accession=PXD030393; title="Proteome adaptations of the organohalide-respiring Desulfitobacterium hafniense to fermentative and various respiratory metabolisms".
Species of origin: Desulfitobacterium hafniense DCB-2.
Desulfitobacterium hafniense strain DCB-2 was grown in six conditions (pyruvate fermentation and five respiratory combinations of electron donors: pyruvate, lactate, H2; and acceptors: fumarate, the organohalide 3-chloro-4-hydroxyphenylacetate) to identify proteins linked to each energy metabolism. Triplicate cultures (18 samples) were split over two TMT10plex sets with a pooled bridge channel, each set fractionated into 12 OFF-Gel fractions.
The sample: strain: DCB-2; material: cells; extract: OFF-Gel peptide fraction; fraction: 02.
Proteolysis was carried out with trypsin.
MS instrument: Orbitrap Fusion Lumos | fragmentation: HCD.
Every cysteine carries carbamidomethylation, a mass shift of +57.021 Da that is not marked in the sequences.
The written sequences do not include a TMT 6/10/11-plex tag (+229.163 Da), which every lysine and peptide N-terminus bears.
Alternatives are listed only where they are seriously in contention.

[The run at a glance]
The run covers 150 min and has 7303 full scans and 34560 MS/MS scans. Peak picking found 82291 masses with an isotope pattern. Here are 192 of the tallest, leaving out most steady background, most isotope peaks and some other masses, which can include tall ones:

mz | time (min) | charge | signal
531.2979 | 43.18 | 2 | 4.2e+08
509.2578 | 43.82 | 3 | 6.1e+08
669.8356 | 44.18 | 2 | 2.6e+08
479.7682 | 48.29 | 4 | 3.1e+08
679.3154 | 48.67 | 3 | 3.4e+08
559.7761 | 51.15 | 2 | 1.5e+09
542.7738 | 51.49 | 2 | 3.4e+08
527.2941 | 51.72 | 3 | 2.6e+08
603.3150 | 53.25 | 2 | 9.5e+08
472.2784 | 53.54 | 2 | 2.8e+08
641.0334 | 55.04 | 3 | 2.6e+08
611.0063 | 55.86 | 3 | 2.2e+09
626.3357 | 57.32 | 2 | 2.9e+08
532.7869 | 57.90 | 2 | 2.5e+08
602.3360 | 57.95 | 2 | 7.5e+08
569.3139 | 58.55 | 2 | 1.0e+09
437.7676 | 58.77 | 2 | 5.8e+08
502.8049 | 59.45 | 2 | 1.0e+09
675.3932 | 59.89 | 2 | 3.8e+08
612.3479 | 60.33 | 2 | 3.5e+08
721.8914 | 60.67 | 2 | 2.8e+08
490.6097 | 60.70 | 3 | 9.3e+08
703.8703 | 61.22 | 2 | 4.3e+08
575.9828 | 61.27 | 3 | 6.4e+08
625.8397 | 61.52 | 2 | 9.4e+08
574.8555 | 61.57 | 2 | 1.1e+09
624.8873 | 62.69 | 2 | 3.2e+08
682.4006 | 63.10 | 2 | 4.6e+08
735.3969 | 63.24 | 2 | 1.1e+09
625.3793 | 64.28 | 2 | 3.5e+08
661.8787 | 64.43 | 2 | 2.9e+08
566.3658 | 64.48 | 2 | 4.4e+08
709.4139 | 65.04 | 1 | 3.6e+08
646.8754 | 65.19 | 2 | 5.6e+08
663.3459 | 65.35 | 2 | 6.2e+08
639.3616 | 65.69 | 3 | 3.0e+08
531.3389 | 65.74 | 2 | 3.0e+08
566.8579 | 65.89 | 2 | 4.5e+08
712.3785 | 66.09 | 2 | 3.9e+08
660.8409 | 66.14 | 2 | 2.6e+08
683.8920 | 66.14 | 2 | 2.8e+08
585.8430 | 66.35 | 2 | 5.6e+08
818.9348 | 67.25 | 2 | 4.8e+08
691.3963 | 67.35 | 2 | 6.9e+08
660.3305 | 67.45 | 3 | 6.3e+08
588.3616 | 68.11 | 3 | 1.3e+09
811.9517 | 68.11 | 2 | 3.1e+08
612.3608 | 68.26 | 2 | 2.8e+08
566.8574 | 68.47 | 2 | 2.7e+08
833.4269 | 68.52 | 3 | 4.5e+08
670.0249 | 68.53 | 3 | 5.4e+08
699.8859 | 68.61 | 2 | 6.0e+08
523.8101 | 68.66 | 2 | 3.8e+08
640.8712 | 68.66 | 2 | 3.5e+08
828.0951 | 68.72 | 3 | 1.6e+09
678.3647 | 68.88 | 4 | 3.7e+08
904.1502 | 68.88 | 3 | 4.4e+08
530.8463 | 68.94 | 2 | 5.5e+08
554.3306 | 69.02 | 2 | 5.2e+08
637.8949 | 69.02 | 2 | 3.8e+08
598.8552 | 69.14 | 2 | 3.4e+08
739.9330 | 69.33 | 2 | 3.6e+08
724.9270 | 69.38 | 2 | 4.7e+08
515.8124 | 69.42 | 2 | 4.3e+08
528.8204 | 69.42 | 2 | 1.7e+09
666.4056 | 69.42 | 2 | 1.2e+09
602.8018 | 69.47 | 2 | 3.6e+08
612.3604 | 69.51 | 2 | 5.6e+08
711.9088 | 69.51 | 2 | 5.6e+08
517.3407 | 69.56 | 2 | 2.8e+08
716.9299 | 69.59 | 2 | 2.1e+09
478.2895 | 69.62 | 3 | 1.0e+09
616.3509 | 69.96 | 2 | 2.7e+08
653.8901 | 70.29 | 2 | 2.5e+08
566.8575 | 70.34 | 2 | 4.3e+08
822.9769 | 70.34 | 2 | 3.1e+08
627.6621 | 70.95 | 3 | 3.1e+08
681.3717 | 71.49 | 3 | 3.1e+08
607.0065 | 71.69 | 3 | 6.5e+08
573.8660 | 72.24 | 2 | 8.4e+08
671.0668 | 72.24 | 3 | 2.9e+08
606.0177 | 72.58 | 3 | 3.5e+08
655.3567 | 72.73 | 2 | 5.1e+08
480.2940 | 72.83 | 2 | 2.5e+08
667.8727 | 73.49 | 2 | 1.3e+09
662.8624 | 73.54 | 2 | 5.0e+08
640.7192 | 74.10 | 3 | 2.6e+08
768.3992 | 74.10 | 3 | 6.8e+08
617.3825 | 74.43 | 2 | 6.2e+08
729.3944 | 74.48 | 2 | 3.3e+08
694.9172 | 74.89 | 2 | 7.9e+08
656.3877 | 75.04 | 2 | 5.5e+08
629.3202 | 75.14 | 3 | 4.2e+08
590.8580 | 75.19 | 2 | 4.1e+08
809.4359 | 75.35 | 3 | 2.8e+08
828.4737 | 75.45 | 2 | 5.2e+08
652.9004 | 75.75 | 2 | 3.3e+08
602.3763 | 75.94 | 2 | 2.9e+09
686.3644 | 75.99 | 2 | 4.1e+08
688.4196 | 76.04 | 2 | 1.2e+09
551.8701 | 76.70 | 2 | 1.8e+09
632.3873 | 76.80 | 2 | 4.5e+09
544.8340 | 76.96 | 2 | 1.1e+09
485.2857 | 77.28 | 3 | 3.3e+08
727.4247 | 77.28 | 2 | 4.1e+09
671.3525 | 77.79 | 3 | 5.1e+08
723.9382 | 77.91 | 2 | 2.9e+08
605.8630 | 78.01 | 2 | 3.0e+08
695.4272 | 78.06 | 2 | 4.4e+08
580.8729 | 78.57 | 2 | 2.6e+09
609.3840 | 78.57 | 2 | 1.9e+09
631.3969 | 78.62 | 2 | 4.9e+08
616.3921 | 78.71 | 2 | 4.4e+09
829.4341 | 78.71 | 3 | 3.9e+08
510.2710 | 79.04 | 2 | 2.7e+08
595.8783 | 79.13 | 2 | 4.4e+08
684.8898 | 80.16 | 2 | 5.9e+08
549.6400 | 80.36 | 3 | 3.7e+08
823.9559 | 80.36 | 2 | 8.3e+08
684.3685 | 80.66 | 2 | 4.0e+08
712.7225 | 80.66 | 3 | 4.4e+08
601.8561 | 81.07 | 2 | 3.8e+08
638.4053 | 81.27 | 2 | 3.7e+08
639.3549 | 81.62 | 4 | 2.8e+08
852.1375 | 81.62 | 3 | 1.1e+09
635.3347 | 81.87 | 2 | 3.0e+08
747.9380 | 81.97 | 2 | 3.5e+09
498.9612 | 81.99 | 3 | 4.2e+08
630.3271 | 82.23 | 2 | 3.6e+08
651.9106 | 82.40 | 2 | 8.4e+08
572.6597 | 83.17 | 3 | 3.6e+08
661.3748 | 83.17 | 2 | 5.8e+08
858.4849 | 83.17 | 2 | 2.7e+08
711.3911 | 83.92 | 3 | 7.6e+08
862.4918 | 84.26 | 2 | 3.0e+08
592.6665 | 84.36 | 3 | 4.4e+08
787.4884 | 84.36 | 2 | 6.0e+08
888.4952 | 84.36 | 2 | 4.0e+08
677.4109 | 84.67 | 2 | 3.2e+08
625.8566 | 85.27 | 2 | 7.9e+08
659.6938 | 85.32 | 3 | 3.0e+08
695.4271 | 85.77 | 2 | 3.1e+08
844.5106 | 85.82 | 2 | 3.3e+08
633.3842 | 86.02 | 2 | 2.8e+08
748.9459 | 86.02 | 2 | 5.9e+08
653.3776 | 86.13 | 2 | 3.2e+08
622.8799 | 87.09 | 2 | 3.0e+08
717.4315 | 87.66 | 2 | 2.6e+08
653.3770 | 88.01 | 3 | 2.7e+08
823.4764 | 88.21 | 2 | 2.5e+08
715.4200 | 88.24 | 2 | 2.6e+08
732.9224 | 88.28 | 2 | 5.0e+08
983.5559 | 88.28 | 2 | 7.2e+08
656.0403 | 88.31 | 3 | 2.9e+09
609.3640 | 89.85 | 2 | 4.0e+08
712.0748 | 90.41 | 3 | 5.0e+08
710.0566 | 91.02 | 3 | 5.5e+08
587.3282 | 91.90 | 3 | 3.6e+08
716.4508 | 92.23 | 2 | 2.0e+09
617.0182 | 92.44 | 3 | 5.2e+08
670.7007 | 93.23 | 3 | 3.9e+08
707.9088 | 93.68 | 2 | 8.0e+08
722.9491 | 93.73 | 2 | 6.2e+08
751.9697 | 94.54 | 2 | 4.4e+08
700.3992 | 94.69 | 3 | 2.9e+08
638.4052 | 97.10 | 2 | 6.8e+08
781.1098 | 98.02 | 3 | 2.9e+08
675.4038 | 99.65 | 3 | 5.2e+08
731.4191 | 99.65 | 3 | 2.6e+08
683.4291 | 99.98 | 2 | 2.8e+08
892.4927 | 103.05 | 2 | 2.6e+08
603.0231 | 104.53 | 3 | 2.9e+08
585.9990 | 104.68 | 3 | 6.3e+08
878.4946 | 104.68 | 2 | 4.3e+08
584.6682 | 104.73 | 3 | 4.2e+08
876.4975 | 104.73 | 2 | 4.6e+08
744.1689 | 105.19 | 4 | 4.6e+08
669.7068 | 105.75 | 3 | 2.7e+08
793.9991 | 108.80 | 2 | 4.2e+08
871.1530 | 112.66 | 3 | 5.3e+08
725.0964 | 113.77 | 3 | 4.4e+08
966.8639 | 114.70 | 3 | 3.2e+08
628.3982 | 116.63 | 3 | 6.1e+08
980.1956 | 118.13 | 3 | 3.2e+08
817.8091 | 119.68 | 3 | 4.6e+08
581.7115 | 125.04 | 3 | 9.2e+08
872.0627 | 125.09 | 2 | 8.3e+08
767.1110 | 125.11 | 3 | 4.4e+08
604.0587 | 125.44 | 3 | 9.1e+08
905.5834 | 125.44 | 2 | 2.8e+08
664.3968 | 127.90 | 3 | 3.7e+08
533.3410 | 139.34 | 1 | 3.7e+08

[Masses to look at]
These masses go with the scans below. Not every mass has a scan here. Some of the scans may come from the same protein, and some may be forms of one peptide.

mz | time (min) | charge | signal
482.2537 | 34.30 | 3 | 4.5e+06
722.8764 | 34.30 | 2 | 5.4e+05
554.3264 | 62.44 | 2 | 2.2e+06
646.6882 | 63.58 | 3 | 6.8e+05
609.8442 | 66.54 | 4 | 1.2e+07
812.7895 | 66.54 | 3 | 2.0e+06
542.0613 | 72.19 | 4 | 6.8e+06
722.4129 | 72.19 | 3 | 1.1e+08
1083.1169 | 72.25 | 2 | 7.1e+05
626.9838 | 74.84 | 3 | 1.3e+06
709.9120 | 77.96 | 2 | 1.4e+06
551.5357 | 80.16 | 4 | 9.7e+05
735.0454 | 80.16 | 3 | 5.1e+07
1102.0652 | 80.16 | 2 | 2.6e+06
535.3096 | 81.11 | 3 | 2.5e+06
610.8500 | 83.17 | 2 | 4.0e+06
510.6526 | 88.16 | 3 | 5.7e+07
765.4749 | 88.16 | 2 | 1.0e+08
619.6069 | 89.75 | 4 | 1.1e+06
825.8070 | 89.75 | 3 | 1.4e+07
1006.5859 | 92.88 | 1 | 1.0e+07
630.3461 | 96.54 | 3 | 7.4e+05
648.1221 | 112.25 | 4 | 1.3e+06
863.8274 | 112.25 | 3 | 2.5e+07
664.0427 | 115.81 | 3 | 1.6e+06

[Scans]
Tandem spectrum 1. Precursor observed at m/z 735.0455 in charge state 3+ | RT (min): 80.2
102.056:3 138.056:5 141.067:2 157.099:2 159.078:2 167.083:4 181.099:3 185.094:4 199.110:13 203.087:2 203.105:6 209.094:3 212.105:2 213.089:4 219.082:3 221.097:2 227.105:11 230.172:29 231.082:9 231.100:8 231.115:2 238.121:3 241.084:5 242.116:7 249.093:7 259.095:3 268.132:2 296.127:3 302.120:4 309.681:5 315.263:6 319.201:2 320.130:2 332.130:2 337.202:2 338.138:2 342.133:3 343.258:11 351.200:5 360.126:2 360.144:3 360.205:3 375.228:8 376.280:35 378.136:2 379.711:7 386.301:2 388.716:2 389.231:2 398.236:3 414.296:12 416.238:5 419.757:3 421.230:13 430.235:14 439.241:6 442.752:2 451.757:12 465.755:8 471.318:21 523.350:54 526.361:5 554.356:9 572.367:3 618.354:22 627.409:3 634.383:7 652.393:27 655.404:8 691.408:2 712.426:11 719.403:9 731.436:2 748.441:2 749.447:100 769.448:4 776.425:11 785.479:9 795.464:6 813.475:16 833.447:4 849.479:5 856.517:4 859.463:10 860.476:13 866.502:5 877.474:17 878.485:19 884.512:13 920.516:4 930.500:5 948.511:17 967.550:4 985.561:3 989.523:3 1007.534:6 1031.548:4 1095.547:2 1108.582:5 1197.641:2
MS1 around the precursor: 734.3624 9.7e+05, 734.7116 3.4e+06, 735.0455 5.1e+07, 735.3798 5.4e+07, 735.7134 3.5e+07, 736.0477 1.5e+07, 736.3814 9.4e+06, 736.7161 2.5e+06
Annotation:
mz,ion
102.056,imm(E)
141.067,int TG-H2O
159.078,int TG
199.110,int EP-CO
203.105,int TE-CO
209.094,int EP-H2O
213.089,int TE-H2O
219.082,int AM(+15.99)
221.097,int M(+15.99)T-CO
227.105,int EP
230.172,tag ion
231.082,int M(+15.99)T-H2O
231.100,int TE
241.084,int EE-H2O
249.093,int M(+15.99)T
259.095,int EE
302.120,int TAM(+15.99)-H2O
315.263,a1
320.130,int TAM(+15.99)
342.133,int TEE-H2O
343.258,b1
360.126,int M(+15.99)TE-H2O
360.144,int TEE
375.228,y4²⁺
376.280,y1
378.136,int M(+15.99)TE
386.301,a2
414.296,b2
471.318,b3
523.350,y2
554.356,b4-CH4SO
618.354,b4
634.383,y3-H2O
652.393,y3
655.404,b5-CH4SO
691.408,a5
712.426,b6-CH4SO
719.403,b5
731.436,y4-H2O
749.447,y4
776.425,b6
813.475,b7-CH4SO
849.479,a7
859.463,b7-H2O
860.476,y5-H2O
877.474,b7
878.485,y5
884.512,b8-CH4SO
920.516,a8
930.500,b8-H2O
948.511,b8
989.523,y6-H2O
1007.534,y6
1031.548,b9-CH4SO
1095.547,b9
1108.582,y7
Peptide call: LAGM(+15.99)TGTAM(+15.99)TEEPEFK
Certainty: 99%
From: Protein translocase subunit SecA (secA, Q24MT3)

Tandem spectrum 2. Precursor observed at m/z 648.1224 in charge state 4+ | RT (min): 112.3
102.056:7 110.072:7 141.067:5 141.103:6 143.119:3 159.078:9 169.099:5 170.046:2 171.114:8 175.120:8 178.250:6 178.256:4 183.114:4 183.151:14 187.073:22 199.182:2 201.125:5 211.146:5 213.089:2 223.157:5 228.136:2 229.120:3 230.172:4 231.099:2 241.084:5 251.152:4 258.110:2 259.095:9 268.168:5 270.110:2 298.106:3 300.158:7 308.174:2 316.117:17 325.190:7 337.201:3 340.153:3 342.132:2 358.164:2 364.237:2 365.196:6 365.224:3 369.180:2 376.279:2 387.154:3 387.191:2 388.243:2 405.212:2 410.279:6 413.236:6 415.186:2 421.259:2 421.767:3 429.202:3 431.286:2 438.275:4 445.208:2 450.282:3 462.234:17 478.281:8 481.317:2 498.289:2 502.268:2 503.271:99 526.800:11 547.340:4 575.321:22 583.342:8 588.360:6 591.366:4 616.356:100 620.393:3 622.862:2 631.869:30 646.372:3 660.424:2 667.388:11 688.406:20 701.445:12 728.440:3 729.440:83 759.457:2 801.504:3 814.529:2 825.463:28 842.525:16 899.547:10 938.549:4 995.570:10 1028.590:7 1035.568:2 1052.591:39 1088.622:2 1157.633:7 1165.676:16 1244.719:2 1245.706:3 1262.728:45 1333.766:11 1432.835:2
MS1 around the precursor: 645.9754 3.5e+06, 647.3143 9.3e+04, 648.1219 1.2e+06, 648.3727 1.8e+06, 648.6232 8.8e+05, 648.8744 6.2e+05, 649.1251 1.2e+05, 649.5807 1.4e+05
Annotation:
mz,ion
102.056,imm(E)
110.072,imm(H)
141.067,int GT-H2O
141.103,int AP-CO
143.119,int LG-CO
159.078,int GT
169.099,int AP
171.114,int LG
175.120,y1
183.151,int PL-CO
187.073,int GE
201.125,int DI-CO
211.146,int PL
213.089,int TE-H2O
223.157,int LH-CO
228.136,int LGG
229.120,int DI
230.172,tag ion
231.099,int TE
241.084,int EE-H2O
251.152,int LH
259.095,int EE
268.168,int VAP
298.106,int GEE-H2O
300.158,int LGE
308.174,int GLH
316.117,int GEE
325.190,int PLGG
340.153,int EEV-H2O
358.164,int EEV
364.237,int LHI
365.196,int GGLH
388.243,b2
405.212,y3
413.236,y7²⁺
415.186,int GEEV
421.259,int GLHI
429.202,int LGEE
438.275,int PLGGL
445.208,y4-NH3
462.234,y4
478.281,y14³⁺
498.289,y9²⁺
503.271,b3
526.800,y10²⁺
575.321,y5
583.342,y11²⁺
588.360,a4
616.356,b4
622.862,y12-H2O²⁺
631.869,y12²⁺
667.388,y13²⁺
688.406,y6
701.445,a5
729.440,b5
814.529,a6
825.463,y7
842.525,b6
899.547,b7
938.549,y8
995.570,y9
1028.590,b8
1035.568,y10-NH3
1052.591,y10
1157.633,b9
1165.676,y11
1244.719,y12-H2O
1245.706,y12-NH3
1262.728,y12
1333.766,y13
1432.835,y14
Peptide call: GTDIILGEEVAPLGGLHIIGTER
Certainty: 99%
From: Protein translocase subunit SecA (secA, Q24MT3)

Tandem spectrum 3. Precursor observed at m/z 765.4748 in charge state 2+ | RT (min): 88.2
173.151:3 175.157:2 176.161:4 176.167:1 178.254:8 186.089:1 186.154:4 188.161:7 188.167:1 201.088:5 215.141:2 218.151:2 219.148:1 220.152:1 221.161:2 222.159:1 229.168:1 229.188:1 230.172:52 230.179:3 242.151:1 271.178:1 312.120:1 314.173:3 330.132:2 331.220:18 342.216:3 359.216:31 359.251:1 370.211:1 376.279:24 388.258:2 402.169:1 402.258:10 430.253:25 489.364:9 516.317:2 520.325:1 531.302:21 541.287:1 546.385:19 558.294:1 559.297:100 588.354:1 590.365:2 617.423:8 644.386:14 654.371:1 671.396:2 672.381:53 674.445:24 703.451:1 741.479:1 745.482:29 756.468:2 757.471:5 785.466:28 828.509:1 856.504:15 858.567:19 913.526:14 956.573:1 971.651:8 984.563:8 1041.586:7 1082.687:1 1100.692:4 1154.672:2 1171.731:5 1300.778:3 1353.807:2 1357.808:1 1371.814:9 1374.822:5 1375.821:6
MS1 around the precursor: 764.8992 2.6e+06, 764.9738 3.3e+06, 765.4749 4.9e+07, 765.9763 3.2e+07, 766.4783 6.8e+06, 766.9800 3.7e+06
Annotation:
mz,ion
186.089,int GAG
201.088,int AE
230.172,tag ion
242.151,int IAG
314.173,int AEI
331.220,a1
359.216,b1
359.251,y1-NH3
376.279,y1
402.258,a2
430.253,b2
489.364,y2
531.302,a3
541.287,b3-H2O
546.385,y3
559.297,b3
617.423,y4
644.386,a4
654.371,b4-H2O
672.381,b4
674.445,y5
745.482,y6
756.468,parent-H2O²⁺
757.471,a5
785.466,b5
828.509,a6
856.504,b6
858.567,y7
913.526,b7
956.573,a8
971.651,y8
984.563,b8
1041.586,b9
1082.687,y9-H2O
1100.692,y9
1154.672,b10
1171.731,y10
Peptide call: EAEIIAGAGLK
Certainty: 99%
From: Protein translocase subunit SecA (secA, Q24MT3)

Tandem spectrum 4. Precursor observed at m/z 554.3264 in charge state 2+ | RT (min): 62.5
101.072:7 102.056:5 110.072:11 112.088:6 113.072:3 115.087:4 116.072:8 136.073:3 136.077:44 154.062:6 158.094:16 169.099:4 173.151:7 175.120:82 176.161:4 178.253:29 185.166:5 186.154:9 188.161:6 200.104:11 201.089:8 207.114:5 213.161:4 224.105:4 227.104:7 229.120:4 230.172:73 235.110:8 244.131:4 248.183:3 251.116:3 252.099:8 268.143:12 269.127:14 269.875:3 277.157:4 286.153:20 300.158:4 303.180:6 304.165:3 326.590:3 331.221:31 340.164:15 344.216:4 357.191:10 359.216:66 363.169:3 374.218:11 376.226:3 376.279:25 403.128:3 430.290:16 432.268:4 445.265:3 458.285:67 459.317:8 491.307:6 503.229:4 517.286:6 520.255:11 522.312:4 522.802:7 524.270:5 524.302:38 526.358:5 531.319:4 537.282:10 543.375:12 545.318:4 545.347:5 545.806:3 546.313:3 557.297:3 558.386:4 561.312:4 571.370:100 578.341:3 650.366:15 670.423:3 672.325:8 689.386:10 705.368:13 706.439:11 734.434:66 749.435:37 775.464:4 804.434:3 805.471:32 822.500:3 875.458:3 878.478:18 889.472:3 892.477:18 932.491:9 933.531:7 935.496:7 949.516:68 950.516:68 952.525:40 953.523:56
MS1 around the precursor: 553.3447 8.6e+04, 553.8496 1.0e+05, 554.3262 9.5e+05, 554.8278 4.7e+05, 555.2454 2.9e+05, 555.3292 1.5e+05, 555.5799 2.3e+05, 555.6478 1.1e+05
Annotation:
mz,ion
101.072,imm(Q)
102.056,imm(E)
112.088,imm(R-NH3)
136.077,imm(Y)
158.094,y1-NH3
175.120,y1
185.166,int VI-CO
200.104,int AQ
207.114,int YA-CO
213.161,int VI
230.172,tag ion
235.110,int YA
277.157,int IY
286.153,y2-NH3
303.180,y2
331.221,a1
357.191,y3-NH3
359.216,b1
363.169,int YAQ
374.218,y3
376.226,int VIY
430.290,a2
458.285,b2
520.255,y4-NH3
537.282,y4
543.375,a3
545.318,parent-H2O²⁺
571.370,b3
650.366,y5
706.439,a4
734.434,b4
749.435,y6
805.471,b5
933.531,b6
Peptide call: EVIYAQR
Certainty: 99%
From: Protein translocase subunit SecA (secA, Q24MT3)

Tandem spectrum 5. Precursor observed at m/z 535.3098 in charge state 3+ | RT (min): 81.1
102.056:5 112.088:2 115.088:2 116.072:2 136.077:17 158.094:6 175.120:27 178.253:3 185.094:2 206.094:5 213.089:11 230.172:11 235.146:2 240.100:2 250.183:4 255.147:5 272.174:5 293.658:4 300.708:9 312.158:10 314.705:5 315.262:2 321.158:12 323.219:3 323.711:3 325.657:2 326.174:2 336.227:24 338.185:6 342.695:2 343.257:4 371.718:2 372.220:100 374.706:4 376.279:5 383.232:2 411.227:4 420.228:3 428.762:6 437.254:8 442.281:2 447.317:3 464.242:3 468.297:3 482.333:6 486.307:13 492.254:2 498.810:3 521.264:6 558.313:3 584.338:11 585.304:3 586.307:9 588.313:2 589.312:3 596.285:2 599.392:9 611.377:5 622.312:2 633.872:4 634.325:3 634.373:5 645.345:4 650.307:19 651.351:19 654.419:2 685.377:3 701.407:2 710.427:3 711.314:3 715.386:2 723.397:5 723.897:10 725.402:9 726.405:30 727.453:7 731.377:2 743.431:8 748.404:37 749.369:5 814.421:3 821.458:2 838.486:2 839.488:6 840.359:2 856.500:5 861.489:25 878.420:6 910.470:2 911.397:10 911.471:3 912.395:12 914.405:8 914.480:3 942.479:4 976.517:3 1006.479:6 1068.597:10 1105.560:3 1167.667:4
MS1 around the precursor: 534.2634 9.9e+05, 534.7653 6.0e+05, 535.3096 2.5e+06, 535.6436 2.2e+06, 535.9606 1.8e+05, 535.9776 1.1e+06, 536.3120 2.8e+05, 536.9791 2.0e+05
Annotation:
mz,ion
102.056,imm(E)
112.088,imm(R-NH3)
136.077,imm(Y)
158.094,y1-NH3
175.120,y1
185.094,int PD-CO
213.089,int PD
230.172,tag ion
250.183,b2²⁺
312.158,int PDV
314.705,b3²⁺
315.262,a1
321.158,y2-NH3
326.174,int DLP
338.185,y2
343.257,b1
372.220,b4²⁺
374.706,y6²⁺
411.227,int PDVV
420.228,y3-NH3
428.762,b5²⁺
437.254,y3
482.333,b2-NH3
584.338,b8²⁺
611.377,b3-NH3
633.872,b9²⁺
634.325,y5-NH3
634.373,b9²⁺ M+1
651.351,y5
726.405,b4-NH3
731.377,y6-NH3
743.431,b4
748.404,y6
839.488,b5-NH3
861.489,y7
976.517,y8
1068.597,b7
1105.560,y9
1167.667,b8
Peptide call: IREDLPDVVYR
Certainty: 99%
From: Protein translocase subunit SecA (secA, Q24MT3)

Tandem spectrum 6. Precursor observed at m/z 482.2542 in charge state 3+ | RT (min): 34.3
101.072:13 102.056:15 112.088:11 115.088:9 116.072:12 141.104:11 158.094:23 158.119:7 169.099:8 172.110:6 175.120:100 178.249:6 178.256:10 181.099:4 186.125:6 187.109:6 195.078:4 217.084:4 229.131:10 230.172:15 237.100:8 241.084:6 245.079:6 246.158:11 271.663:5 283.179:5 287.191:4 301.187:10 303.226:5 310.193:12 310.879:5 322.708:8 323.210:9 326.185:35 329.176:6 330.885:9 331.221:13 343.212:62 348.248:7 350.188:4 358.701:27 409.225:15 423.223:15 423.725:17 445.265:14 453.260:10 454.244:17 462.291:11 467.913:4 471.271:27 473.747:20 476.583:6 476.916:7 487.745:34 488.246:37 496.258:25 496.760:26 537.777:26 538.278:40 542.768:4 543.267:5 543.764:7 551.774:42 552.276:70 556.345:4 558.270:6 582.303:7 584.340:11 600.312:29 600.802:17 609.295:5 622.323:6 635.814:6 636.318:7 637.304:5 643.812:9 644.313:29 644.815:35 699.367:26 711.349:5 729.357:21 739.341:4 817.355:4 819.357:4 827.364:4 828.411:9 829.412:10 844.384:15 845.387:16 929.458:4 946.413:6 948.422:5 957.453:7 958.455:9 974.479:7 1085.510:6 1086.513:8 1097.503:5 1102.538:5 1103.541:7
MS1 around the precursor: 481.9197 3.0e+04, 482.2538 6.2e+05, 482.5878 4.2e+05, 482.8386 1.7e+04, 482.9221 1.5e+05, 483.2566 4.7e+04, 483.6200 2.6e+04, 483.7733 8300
Annotation:
mz,ion
101.072,imm(Q)
102.056,imm(E)
112.088,imm(R-NH3)
141.104,int PA-CO
158.094,y1-NH3
169.099,int PA
172.110,y3²⁺
175.120,y1
217.084,int DE-CO
229.131,y2-NH3
230.172,tag ion
245.079,int DE
246.158,y2
301.187,b3²⁺
303.226,a1
326.185,y3-NH3
331.221,b1
343.212,y3
350.188,b4-NH3²⁺
358.701,b4²⁺
423.223,b5²⁺
445.265,b2
453.260,y4-H2O
454.244,y4-NH3
471.271,y4
476.583,parent-NH3³⁺
476.916,parent-NH3³⁺ M+1
487.745,b6²⁺
488.246,b6²⁺ M+1
542.768,b7-H2O²⁺
543.267,b7-H2O²⁺ M+1
551.774,b7²⁺
582.303,y5-H2O
584.340,b3-NH3
600.312,y5
635.814,b9²⁺
636.318,b9²⁺ M+1
699.367,b4-NH3
711.349,y6-H2O
729.357,y6
827.364,y7-NH3
828.411,b5-NH3
829.412,b5-NH3 M+1
844.384,y7
845.387,y7 M+1
957.453,b6-NH3
974.479,b6
1085.510,b7-NH3
1086.513,b7-NH3 M+1
1097.503,y9-NH3
1102.538,b7
1103.541,b7 M+1
Peptide call: TNRDEEQPAR
Certainty: 99%
From: Protein translocase subunit SecA (secA, Q24MT3)

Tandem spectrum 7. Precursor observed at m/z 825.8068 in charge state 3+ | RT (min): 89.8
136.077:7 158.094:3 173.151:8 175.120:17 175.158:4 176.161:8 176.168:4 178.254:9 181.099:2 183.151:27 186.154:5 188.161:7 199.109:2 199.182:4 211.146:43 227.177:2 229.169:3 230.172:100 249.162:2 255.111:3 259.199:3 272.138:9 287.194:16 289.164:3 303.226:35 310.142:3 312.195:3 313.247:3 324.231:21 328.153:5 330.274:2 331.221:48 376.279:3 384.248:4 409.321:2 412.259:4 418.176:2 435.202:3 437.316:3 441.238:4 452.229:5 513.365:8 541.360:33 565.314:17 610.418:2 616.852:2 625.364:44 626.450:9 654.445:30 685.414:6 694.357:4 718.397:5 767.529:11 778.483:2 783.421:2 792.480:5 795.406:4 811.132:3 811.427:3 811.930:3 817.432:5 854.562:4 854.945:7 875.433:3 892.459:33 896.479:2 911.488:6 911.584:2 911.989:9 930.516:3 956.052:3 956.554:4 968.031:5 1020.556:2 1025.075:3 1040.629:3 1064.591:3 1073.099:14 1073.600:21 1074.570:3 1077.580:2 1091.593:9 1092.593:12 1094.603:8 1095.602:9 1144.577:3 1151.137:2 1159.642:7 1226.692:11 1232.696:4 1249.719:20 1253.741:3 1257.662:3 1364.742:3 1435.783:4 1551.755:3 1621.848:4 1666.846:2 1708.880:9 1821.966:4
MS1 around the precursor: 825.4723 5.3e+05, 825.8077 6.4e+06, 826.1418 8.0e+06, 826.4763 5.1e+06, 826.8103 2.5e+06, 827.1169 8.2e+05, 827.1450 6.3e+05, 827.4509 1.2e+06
Annotation:
mz,ion
136.077,imm(Y)
158.094,y1-NH3
175.120,y1
181.099,int PT-H2O
183.151,int PL-CO
199.109,int PT
199.182,int LI-CO
211.146,int PL
227.177,int LI
230.172,tag ion
272.138,y2-NH3
289.164,y2
303.226,a1
310.142,int PTE-H2O
324.231,int PLI
328.153,int PTE
331.221,b1
435.202,y3-NH3
437.316,int PLII
441.238,int PTEL
452.229,y3
513.365,a3
541.360,b3
565.314,y4
616.852,y8-NH3²⁺
625.364,y8²⁺
626.450,a4
654.445,b4
685.414,int KPTE
694.357,y5
718.397,y10²⁺
767.529,b5
792.480,b11²⁺
795.406,y6
811.427,y12²⁺
811.930,y12²⁺ M+1
854.562,b6
854.945,y13²⁺
875.433,y7-NH3
892.459,y7
911.488,y14²⁺
911.584,b7
911.989,y14²⁺ M+1
956.052,b14²⁺
956.554,b14²⁺ M+1
968.031,y15²⁺
1040.629,b8
1064.591,y17-NH3²⁺
1073.099,y17²⁺
1073.600,y17²⁺ M+1
1226.692,b10
1232.696,y8-NH3
1249.719,y8
1364.742,y9
1435.783,y10
1621.848,y12
1708.880,y13
1821.966,y14
Peptide call: TPLIISGEADKPTELYNR
Certainty: 99%
From: Protein translocase subunit SecA (secA, Q24MT3)

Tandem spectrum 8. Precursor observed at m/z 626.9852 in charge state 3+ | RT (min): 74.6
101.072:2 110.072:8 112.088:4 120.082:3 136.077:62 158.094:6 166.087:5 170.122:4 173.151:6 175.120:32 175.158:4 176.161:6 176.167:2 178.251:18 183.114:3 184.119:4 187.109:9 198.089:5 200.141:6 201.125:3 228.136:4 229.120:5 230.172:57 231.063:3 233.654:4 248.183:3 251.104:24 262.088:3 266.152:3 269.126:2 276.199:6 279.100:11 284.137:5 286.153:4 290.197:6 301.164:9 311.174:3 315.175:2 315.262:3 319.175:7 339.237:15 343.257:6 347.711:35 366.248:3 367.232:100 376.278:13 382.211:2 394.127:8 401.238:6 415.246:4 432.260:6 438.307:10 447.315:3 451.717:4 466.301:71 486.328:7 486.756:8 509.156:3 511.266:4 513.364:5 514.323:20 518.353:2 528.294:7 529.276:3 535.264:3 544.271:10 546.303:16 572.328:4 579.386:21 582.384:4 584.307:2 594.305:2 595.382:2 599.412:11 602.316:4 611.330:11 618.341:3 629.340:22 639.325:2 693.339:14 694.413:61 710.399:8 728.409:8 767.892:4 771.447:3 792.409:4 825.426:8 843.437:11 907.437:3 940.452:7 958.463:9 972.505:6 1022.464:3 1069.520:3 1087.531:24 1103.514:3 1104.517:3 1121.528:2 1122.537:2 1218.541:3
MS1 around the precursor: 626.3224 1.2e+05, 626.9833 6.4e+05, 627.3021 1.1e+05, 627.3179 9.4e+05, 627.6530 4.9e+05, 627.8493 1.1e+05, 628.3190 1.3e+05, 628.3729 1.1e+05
Annotation:
mz,ion
101.072,imm(Q)
110.072,imm(H)
112.088,imm(R-NH3)
136.077,imm(Y)
158.094,y1-NH3
175.120,y1
184.119,b1²⁺
200.141,int NL-CO
201.125,int LD-CO
228.136,int NL
229.120,int LD
230.172,tag ion
231.063,int DD
233.654,b2²⁺
251.104,int DY-CO
279.100,int DY
286.153,y2-NH3
290.197,b3²⁺
339.237,a1
347.711,b4²⁺
367.232,b1
394.127,int DYD
438.307,a2
466.301,b2
486.756,b6²⁺
509.156,int DYDD
535.264,b7-H2O²⁺
544.271,b7²⁺
579.386,b3
693.339,y5
694.413,b4
792.409,y6
907.437,y7
972.505,b6
1022.464,y8
1069.520,b7-H2O
1087.531,b7
Peptide call: HVLDYDDVM(+31.99)NLQR
Certainty: 90%
From: Protein translocase subunit SecA (secA, Q24MT3)

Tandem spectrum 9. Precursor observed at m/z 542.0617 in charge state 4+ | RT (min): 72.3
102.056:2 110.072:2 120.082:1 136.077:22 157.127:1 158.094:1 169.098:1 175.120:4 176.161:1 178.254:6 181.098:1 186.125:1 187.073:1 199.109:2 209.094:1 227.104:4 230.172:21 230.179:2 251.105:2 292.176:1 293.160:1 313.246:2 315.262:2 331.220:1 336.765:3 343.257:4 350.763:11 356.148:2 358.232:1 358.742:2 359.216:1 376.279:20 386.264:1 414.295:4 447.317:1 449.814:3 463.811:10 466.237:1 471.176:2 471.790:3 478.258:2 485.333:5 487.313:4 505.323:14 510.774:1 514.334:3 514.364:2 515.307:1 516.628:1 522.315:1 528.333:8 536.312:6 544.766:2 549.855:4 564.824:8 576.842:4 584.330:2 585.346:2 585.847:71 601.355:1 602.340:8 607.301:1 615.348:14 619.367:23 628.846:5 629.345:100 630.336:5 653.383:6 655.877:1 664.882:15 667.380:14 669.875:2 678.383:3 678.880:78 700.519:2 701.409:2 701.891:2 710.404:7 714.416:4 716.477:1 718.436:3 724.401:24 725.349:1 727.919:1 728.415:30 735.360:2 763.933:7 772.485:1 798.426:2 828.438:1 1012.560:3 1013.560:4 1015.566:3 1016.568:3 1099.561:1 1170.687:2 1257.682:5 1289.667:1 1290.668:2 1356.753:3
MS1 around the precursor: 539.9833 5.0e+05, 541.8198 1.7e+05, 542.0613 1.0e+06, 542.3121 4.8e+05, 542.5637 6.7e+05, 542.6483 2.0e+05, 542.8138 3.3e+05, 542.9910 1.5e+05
Annotation:
mz,ion
102.056,imm(E)
136.077,imm(Y)
230.172,tag ion
315.262,a1
343.257,b1
350.763,b2²⁺
356.148,int PEE
376.279,y1
463.811,b4²⁺
471.176,int PEED
487.313,y2-H2O
505.323,y2
528.333,b5²⁺
576.842,b6-H2O²⁺
585.847,b6²⁺
601.355,y3-H2O
602.340,y3-NH3
619.367,y3
667.380,b7²⁺
700.519,b2
701.409,y4-NH3
718.436,y4
724.401,b8²⁺
1170.687,b6
Peptide call: LKPEEDYNVNEK
Certainty: 99%
From: Protein translocase subunit SecA (secA, Q24MT3)

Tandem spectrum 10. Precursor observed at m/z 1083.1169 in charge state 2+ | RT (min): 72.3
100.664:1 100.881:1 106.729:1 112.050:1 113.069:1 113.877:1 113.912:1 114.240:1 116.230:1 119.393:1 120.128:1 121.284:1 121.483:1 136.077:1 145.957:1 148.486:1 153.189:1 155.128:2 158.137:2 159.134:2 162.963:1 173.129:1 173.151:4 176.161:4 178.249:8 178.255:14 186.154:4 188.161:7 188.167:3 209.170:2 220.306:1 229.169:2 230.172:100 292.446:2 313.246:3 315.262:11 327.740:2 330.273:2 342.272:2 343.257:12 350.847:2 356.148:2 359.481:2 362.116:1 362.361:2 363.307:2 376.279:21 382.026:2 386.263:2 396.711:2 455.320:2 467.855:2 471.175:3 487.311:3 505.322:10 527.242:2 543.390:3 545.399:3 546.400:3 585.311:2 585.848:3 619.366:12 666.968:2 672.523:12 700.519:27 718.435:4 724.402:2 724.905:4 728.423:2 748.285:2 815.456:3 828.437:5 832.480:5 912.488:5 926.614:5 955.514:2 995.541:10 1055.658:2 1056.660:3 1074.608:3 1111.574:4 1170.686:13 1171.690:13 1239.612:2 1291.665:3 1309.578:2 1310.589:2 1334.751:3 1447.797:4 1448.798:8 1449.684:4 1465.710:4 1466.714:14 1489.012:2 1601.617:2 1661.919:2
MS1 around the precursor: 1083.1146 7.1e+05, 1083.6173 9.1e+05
Same neutral mass as scan 9, in a different charge state and at about the same time. The peaks in common include that scan's b2, b6, b6²⁺, b8²⁺, y1, y2, y3 and y4.
Annotation:
mz,ion
136.077,imm(Y)
230.172,tag ion
315.262,a1
343.257,b1
356.148,int PEE
376.279,y1
471.175,int PEED
487.311,y2-H2O
505.322,y2
585.848,b6²⁺
619.366,y3
672.523,a2
700.519,b2
718.435,y4
724.402,b8²⁺
748.285,int PEEDYN
815.456,y5-NH3
832.480,y5
926.614,b4
995.541,y6
1055.658,b5
1074.608,parent-NH3²⁺
1170.686,b6
1171.690,b6 M+1
1239.612,y8
1447.797,b8
1465.710,y10
Peptide call: LKPEEDYNVNEK
Certainty: 99%
From: Protein translocase subunit SecA (secA, Q24MT3)

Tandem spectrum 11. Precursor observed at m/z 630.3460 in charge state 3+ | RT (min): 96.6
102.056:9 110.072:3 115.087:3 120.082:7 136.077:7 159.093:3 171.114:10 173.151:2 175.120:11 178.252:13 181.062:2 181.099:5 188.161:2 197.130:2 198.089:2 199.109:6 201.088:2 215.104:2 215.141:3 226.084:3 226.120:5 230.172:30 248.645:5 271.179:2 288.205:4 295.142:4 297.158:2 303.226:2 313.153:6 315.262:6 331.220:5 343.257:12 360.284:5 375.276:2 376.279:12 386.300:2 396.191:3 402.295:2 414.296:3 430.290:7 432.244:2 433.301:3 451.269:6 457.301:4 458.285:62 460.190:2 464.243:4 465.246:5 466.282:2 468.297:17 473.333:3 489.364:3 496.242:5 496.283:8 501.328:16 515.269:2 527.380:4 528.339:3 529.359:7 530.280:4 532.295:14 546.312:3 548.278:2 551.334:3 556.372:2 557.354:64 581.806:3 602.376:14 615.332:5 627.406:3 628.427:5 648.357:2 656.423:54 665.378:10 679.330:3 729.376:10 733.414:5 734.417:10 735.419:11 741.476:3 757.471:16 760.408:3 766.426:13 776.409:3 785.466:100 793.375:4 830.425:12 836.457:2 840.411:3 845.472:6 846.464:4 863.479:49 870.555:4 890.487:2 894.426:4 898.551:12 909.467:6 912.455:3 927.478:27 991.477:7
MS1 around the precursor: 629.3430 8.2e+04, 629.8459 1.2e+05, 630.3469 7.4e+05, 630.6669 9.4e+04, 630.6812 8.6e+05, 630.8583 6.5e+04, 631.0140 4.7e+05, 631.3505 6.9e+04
Annotation:
mz,ion
102.056,imm(E)
171.114,int PT-CO
175.120,y1
181.099,int PT-H2O
199.109,int PT
215.104,int DV
230.172,tag ion
271.179,y2-NH3
288.205,y2
295.142,int PTN-H2O
313.153,int PTN
315.262,a1
343.257,b1
430.290,a2
458.285,b2
460.190,int PTNM(+15.99)
464.243,y8-CH4SO²⁺
468.297,y4-CH4SO
496.242,y8²⁺
515.269,y4-NH3
529.359,a3
532.295,y4
557.354,b3
615.332,y5-CH4SO
628.427,a4
656.423,b4
679.330,y5
729.376,y6-CH4SO
757.471,a5
785.466,b5
793.375,y6
830.425,y7-CH4SO
870.555,a6
894.426,y7
898.551,b6
927.478,y8-CH4SO
991.477,y8
Peptide call: LDVVEIPTNM(+15.99)PM(+15.99)IR
Certainty: 99%
From: Protein translocase subunit SecA (secA, Q24MT3)

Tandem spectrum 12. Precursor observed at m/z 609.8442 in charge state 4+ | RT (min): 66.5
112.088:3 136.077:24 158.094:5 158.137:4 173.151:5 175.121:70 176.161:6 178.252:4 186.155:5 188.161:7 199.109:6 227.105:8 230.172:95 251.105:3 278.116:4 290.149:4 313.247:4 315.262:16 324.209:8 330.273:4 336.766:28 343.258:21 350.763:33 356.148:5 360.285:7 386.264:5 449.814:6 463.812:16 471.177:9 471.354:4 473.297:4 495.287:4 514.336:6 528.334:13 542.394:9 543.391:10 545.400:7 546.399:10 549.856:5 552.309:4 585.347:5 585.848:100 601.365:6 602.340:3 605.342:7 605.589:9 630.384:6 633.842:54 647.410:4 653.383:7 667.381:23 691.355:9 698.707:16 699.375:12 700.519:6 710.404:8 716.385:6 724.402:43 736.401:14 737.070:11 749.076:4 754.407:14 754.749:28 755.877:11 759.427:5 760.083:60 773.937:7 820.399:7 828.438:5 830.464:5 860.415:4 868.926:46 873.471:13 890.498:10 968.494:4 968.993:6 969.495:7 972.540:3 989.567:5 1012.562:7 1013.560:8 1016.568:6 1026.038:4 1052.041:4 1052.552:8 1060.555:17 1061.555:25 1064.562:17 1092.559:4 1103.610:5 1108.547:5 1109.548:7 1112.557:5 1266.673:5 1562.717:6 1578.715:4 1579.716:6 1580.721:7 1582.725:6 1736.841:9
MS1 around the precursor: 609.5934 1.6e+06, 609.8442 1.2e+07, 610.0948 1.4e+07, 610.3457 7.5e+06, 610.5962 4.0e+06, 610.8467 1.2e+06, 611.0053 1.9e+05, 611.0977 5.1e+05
Relative to scan 10, this peptide measures about 271.13 Da heavier. The peaks in common include scan 10's b1, b2, b6²⁺ and b8²⁺. Moved by the same mass: that scan's y1 to 647.410 (y3 here), y3 to 890.498 (y5 here), y4 to 989.567 (y6 here), y5 to 1103.610 (y7 here), y6 to 1266.673 (y8 here).
Annotation:
mz,ion
112.088,imm(R-NH3)
136.077,imm(Y)
158.094,y1-NH3
175.121,y1
199.109,int PE-CO
227.105,int PE
230.172,tag ion
278.116,int YN
290.149,y2
315.262,a1
324.209,y3²⁺
343.258,b1
350.763,b2²⁺
356.148,int PEE
463.812,b4²⁺
471.177,int PEED
473.297,int KD
495.287,y6²⁺
528.334,b5²⁺
552.309,y7²⁺
585.848,b6²⁺
602.340,int EKD
605.342,parent-H2O⁴⁺
605.589,parent-NH3⁴⁺
630.384,y3-NH3
633.842,y8²⁺
647.410,y3
667.381,b7²⁺
691.355,y9²⁺
698.707,y13³⁺
700.519,b2
716.385,int NEKD
724.402,b8²⁺
754.749,b13³⁺
755.877,y10²⁺
759.427,y4-NH3
773.937,b9²⁺
820.399,y11²⁺
860.415,y12-NH3²⁺
868.926,y12²⁺
873.471,y5-NH3
890.498,y5
972.540,y6-NH3
989.567,y6
1103.610,y7
1266.673,y8
1736.841,y12
Peptide call: LKPEEDYNVNEKDR
Certainty: 99%
From: Protein translocase subunit SecA (secA, Q24MT3)

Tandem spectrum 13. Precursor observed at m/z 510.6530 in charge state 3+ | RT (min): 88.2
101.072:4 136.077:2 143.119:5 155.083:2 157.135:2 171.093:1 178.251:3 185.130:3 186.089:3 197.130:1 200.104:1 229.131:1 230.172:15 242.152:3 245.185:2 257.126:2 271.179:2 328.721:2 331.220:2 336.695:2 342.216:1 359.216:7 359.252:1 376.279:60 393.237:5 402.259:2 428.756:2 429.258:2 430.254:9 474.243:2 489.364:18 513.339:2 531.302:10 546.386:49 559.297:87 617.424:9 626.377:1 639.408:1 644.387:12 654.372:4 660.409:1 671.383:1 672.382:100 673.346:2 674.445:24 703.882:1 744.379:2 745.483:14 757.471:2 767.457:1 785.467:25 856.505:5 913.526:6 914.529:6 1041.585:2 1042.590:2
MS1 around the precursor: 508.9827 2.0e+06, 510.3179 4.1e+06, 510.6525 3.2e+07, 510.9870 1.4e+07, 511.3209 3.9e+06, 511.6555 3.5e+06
The same neutral mass as scan 3, at another charge and at about the same time. Shared peaks include that scan's b7, b9, y1, y2, y3, y4, y5 and y6.
Annotation:
mz,ion
157.135,int IA-CO
185.130,int IA
186.089,int GAG
200.104,int AGA
230.172,tag ion
242.152,int IAG
245.185,y2²⁺
257.126,int AGAG
331.220,a1
359.216,b1
359.252,y1-NH3
376.279,y1
402.259,a2
430.254,b2
489.364,y2
531.302,a3
546.386,y3
559.297,b3
617.424,y4
644.387,a4
654.372,b4-H2O
672.382,b4
674.445,y5
745.483,y6
757.471,a5
767.457,b5-H2O
785.467,b5
856.505,b6
913.526,b7
914.529,b7 M+1
1041.585,b9
1042.590,b9 M+1
Peptide call: EAEIIAGAGLK
Certainty: 99%
From: Protein translocase subunit SecA (secA, Q24MT3)

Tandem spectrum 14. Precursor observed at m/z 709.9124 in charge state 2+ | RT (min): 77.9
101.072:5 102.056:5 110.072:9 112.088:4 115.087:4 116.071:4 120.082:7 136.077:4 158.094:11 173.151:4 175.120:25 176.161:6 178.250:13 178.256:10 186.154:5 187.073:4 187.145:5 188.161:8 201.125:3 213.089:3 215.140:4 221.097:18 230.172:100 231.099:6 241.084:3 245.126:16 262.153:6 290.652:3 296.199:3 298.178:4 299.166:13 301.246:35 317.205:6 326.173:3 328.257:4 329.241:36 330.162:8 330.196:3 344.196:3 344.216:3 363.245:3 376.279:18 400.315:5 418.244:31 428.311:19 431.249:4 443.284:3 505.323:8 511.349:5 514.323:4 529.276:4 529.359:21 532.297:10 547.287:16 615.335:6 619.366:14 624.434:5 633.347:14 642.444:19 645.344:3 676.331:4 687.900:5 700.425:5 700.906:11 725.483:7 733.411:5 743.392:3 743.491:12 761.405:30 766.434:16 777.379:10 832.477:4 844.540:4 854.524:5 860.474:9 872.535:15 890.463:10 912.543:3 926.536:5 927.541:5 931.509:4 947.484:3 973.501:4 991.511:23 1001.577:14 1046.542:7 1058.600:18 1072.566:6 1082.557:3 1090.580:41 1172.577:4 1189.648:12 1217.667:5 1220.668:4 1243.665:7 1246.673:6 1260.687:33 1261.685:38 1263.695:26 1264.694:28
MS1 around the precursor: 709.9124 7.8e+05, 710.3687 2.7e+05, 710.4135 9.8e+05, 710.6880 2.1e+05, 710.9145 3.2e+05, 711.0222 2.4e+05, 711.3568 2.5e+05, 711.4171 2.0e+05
Annotation:
mz,ion
102.056,imm(E)
112.088,imm(R-NH3)
158.094,y1-NH3
175.120,y1
187.073,int Q(+0.98)G
187.145,int TL-CO
201.125,int VT
213.089,int TE-H2O
215.140,int TL
230.172,tag ion
231.099,int TE
245.126,y2-NH3
262.153,y2
301.246,a1
329.241,b1
344.196,y3-NH3
400.315,a2
418.244,y4
428.311,b2
511.349,b3-H2O
529.276,y5-H2O
529.359,b3
547.287,y5
624.434,b4-H2O
642.444,b4
676.331,y6
700.906,parent-H2O²⁺
725.483,b5-H2O
743.491,b5
777.379,y7
844.540,a6
854.524,b6-H2O
872.535,b6
890.463,y8
973.501,y9-H2O
991.511,y9
1001.577,b7
1058.600,b8
1072.566,y10-H2O
1090.580,y10
Peptide call: VVTLTEQ(+0.98)GVSR
Certainty: 99%
From: Protein translocase subunit SecA (secA, Q24MT3)

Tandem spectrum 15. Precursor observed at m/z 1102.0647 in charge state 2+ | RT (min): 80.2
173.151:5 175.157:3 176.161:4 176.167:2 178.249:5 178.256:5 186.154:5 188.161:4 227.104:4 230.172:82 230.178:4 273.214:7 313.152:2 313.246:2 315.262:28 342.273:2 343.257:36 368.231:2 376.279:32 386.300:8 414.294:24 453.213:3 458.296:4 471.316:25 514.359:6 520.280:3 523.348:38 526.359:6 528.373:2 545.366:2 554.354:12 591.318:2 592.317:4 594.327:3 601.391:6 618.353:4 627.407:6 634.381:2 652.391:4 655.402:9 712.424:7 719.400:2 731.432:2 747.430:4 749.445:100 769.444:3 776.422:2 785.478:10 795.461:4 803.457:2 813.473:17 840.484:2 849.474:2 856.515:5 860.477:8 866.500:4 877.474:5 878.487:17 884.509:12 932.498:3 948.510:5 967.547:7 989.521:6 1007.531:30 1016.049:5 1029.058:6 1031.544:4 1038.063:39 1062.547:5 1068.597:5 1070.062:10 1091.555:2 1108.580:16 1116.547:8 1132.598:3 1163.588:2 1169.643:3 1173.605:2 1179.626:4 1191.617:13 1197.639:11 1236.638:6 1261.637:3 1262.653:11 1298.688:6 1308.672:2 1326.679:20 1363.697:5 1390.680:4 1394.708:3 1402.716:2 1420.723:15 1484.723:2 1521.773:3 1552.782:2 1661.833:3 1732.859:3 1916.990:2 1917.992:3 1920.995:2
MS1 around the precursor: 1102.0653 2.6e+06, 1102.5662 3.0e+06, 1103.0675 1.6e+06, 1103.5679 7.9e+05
The same neutral mass as scan 1, in a different charge state and at about the same time. Recurring here: scan 1's b8, y1, y2, y3, y4, y5, y6 and y7.
Annotation:
mz,ion
227.104,int EP
230.172,tag ion
315.262,a1
343.257,b1
376.279,y1
386.300,a2
414.294,b2
471.316,b3
523.348,y2
554.354,b4-CH4SO
618.353,b4
634.381,y3-H2O
652.391,y3
655.402,b5-CH4SO
712.424,b6-CH4SO
719.400,b5
731.432,y4-H2O
749.445,y4
776.422,b6
813.473,b7-CH4SO
849.474,a7
860.477,y5-H2O
877.474,b7
878.487,y5
884.509,b8-CH4SO
948.510,b8
989.521,y6-H2O
1007.531,y6
1031.544,b9-CH4SO
1070.062,parent-CH4SO²⁺
1091.555,y7-NH3
1108.580,y7
1132.598,b10-CH4SO
1191.617,y8-CH4SO
1261.637,b11-CH4SO
1262.653,y9-CH4SO
1363.697,y10-CH4SO
1390.680,b12-CH4SO
1420.723,y11-CH4SO
1484.723,y11
1521.773,y12-CH4SO
Peptide call: LAGM(+15.99)TGTAM(+15.99)TEEPEFK
Certainty: 99%
From: Protein translocase subunit SecA (secA, Q24MT3)

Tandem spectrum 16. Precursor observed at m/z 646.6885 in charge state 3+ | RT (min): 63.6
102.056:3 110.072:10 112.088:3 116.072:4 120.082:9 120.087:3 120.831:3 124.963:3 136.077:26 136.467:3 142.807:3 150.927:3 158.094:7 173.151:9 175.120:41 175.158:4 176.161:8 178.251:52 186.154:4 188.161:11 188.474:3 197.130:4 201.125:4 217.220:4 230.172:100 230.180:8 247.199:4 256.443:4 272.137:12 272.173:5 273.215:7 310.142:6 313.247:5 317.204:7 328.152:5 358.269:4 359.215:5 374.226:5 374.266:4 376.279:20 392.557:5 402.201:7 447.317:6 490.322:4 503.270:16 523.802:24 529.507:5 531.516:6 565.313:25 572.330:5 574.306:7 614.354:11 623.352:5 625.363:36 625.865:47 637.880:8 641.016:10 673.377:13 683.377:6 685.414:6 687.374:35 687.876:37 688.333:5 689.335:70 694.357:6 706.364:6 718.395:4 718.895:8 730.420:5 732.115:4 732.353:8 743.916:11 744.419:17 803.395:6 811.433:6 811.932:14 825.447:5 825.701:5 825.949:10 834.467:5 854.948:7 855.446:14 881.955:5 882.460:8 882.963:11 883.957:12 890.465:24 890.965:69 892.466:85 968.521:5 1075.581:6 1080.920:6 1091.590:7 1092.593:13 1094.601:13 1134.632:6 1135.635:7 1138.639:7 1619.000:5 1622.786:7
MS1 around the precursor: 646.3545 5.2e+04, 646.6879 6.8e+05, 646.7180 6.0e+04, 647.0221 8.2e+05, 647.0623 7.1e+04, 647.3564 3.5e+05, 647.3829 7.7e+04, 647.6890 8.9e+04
Relative to scan 7, the neutral mass is about 537.35 Da lighter. The peaks in common include scan 7's y1, y4, y5, y7, y8²⁺, y10²⁺ and y12²⁺. Moved by the same mass, divided by the ion's charge: that scan's b6 to 317.204 (b1 here), b7 to 374.226 (b2 here), b8 to 503.270 (b3 here), b10 to 689.335 (b5 here), b11²⁺ to 523.802 (b6²⁺ here).
Annotation:
mz,ion
102.056,imm(E)
112.088,imm(R-NH3)
136.077,imm(Y)
158.094,y1-NH3
175.120,y1
230.172,tag ion
272.137,y2-NH3
310.142,int PTE-H2O
317.204,b1
328.152,int PTE
374.226,b2
503.270,b3
523.802,b6²⁺
565.313,y4
572.330,b7²⁺
574.306,b4
625.363,y8²⁺
625.865,y8²⁺ M+1
641.016,parent-NH3³⁺
673.377,int EADK
685.414,int KPTE
687.374,b9²⁺
687.876,b9²⁺ M+1
689.335,b5
694.357,y5
718.395,y10²⁺
743.916,b10²⁺
744.419,b10²⁺ M+1
811.433,y12²⁺
825.447,b11²⁺
825.949,b11²⁺ M+1
892.466,y7
Peptide call: SGEADKPTELYNR
Certainty: 99%
From: Protein translocase subunit SecA (secA, Q24MT3)

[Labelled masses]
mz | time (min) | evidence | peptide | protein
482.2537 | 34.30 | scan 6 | TNRDEEQPAR | secA
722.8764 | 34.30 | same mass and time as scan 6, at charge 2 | TNRDEEQPAR | secA
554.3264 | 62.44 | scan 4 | EVIYAQR | secA
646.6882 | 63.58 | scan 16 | SGEADKPTELYNR | secA
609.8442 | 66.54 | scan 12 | LKPEEDYNVNEKDR | secA
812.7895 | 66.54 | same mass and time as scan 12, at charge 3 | LKPEEDYNVNEKDR | secA
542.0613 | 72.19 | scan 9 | LKPEEDYNVNEK | secA
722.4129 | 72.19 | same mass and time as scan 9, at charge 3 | LKPEEDYNVNEK | secA
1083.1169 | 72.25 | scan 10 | LKPEEDYNVNEK | secA
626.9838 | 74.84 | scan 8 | HVLDYDDVM(+31.99)NLQR | secA
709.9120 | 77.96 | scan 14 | VVTLTEQ(+0.98)GVSR | secA
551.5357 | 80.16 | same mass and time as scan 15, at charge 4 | LAGM(+15.99)TGTAM(+15.99)TEEPEFK | secA
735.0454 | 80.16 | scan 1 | LAGM(+15.99)TGTAM(+15.99)TEEPEFK | secA
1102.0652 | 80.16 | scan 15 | LAGM(+15.99)TGTAM(+15.99)TEEPEFK | secA
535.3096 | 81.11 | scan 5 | IREDLPDVVYR | secA
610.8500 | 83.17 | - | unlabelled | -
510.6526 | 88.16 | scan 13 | EAEIIAGAGLK | secA
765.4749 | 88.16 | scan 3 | EAEIIAGAGLK | secA
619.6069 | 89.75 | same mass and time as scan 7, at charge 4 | TPLIISGEADKPTELYNR | secA
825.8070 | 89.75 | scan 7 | TPLIISGEADKPTELYNR | secA
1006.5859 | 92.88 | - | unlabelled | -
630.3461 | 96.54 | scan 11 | LDVVEIPTNM(+15.99)PM(+15.99)IR | secA
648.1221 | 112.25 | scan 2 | GTDIILGEEVAPLGGLHIIGTER | secA
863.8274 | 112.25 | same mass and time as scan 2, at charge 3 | GTDIILGEEVAPLGGLHIIGTER | secA
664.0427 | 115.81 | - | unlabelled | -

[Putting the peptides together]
- Scans 1, 2, 3, 4, 5, 6, 7, 8, 9, 10, 11, 12, 13, 14, 15 and 16: 13 peptides of Protein translocase subunit SecA (secA, Q24MT3). These scans cover residues 218-235, 243-267, 366-381, 386-408, 466-476, 489-511, 594-613 and 794-803 of its 834 residues.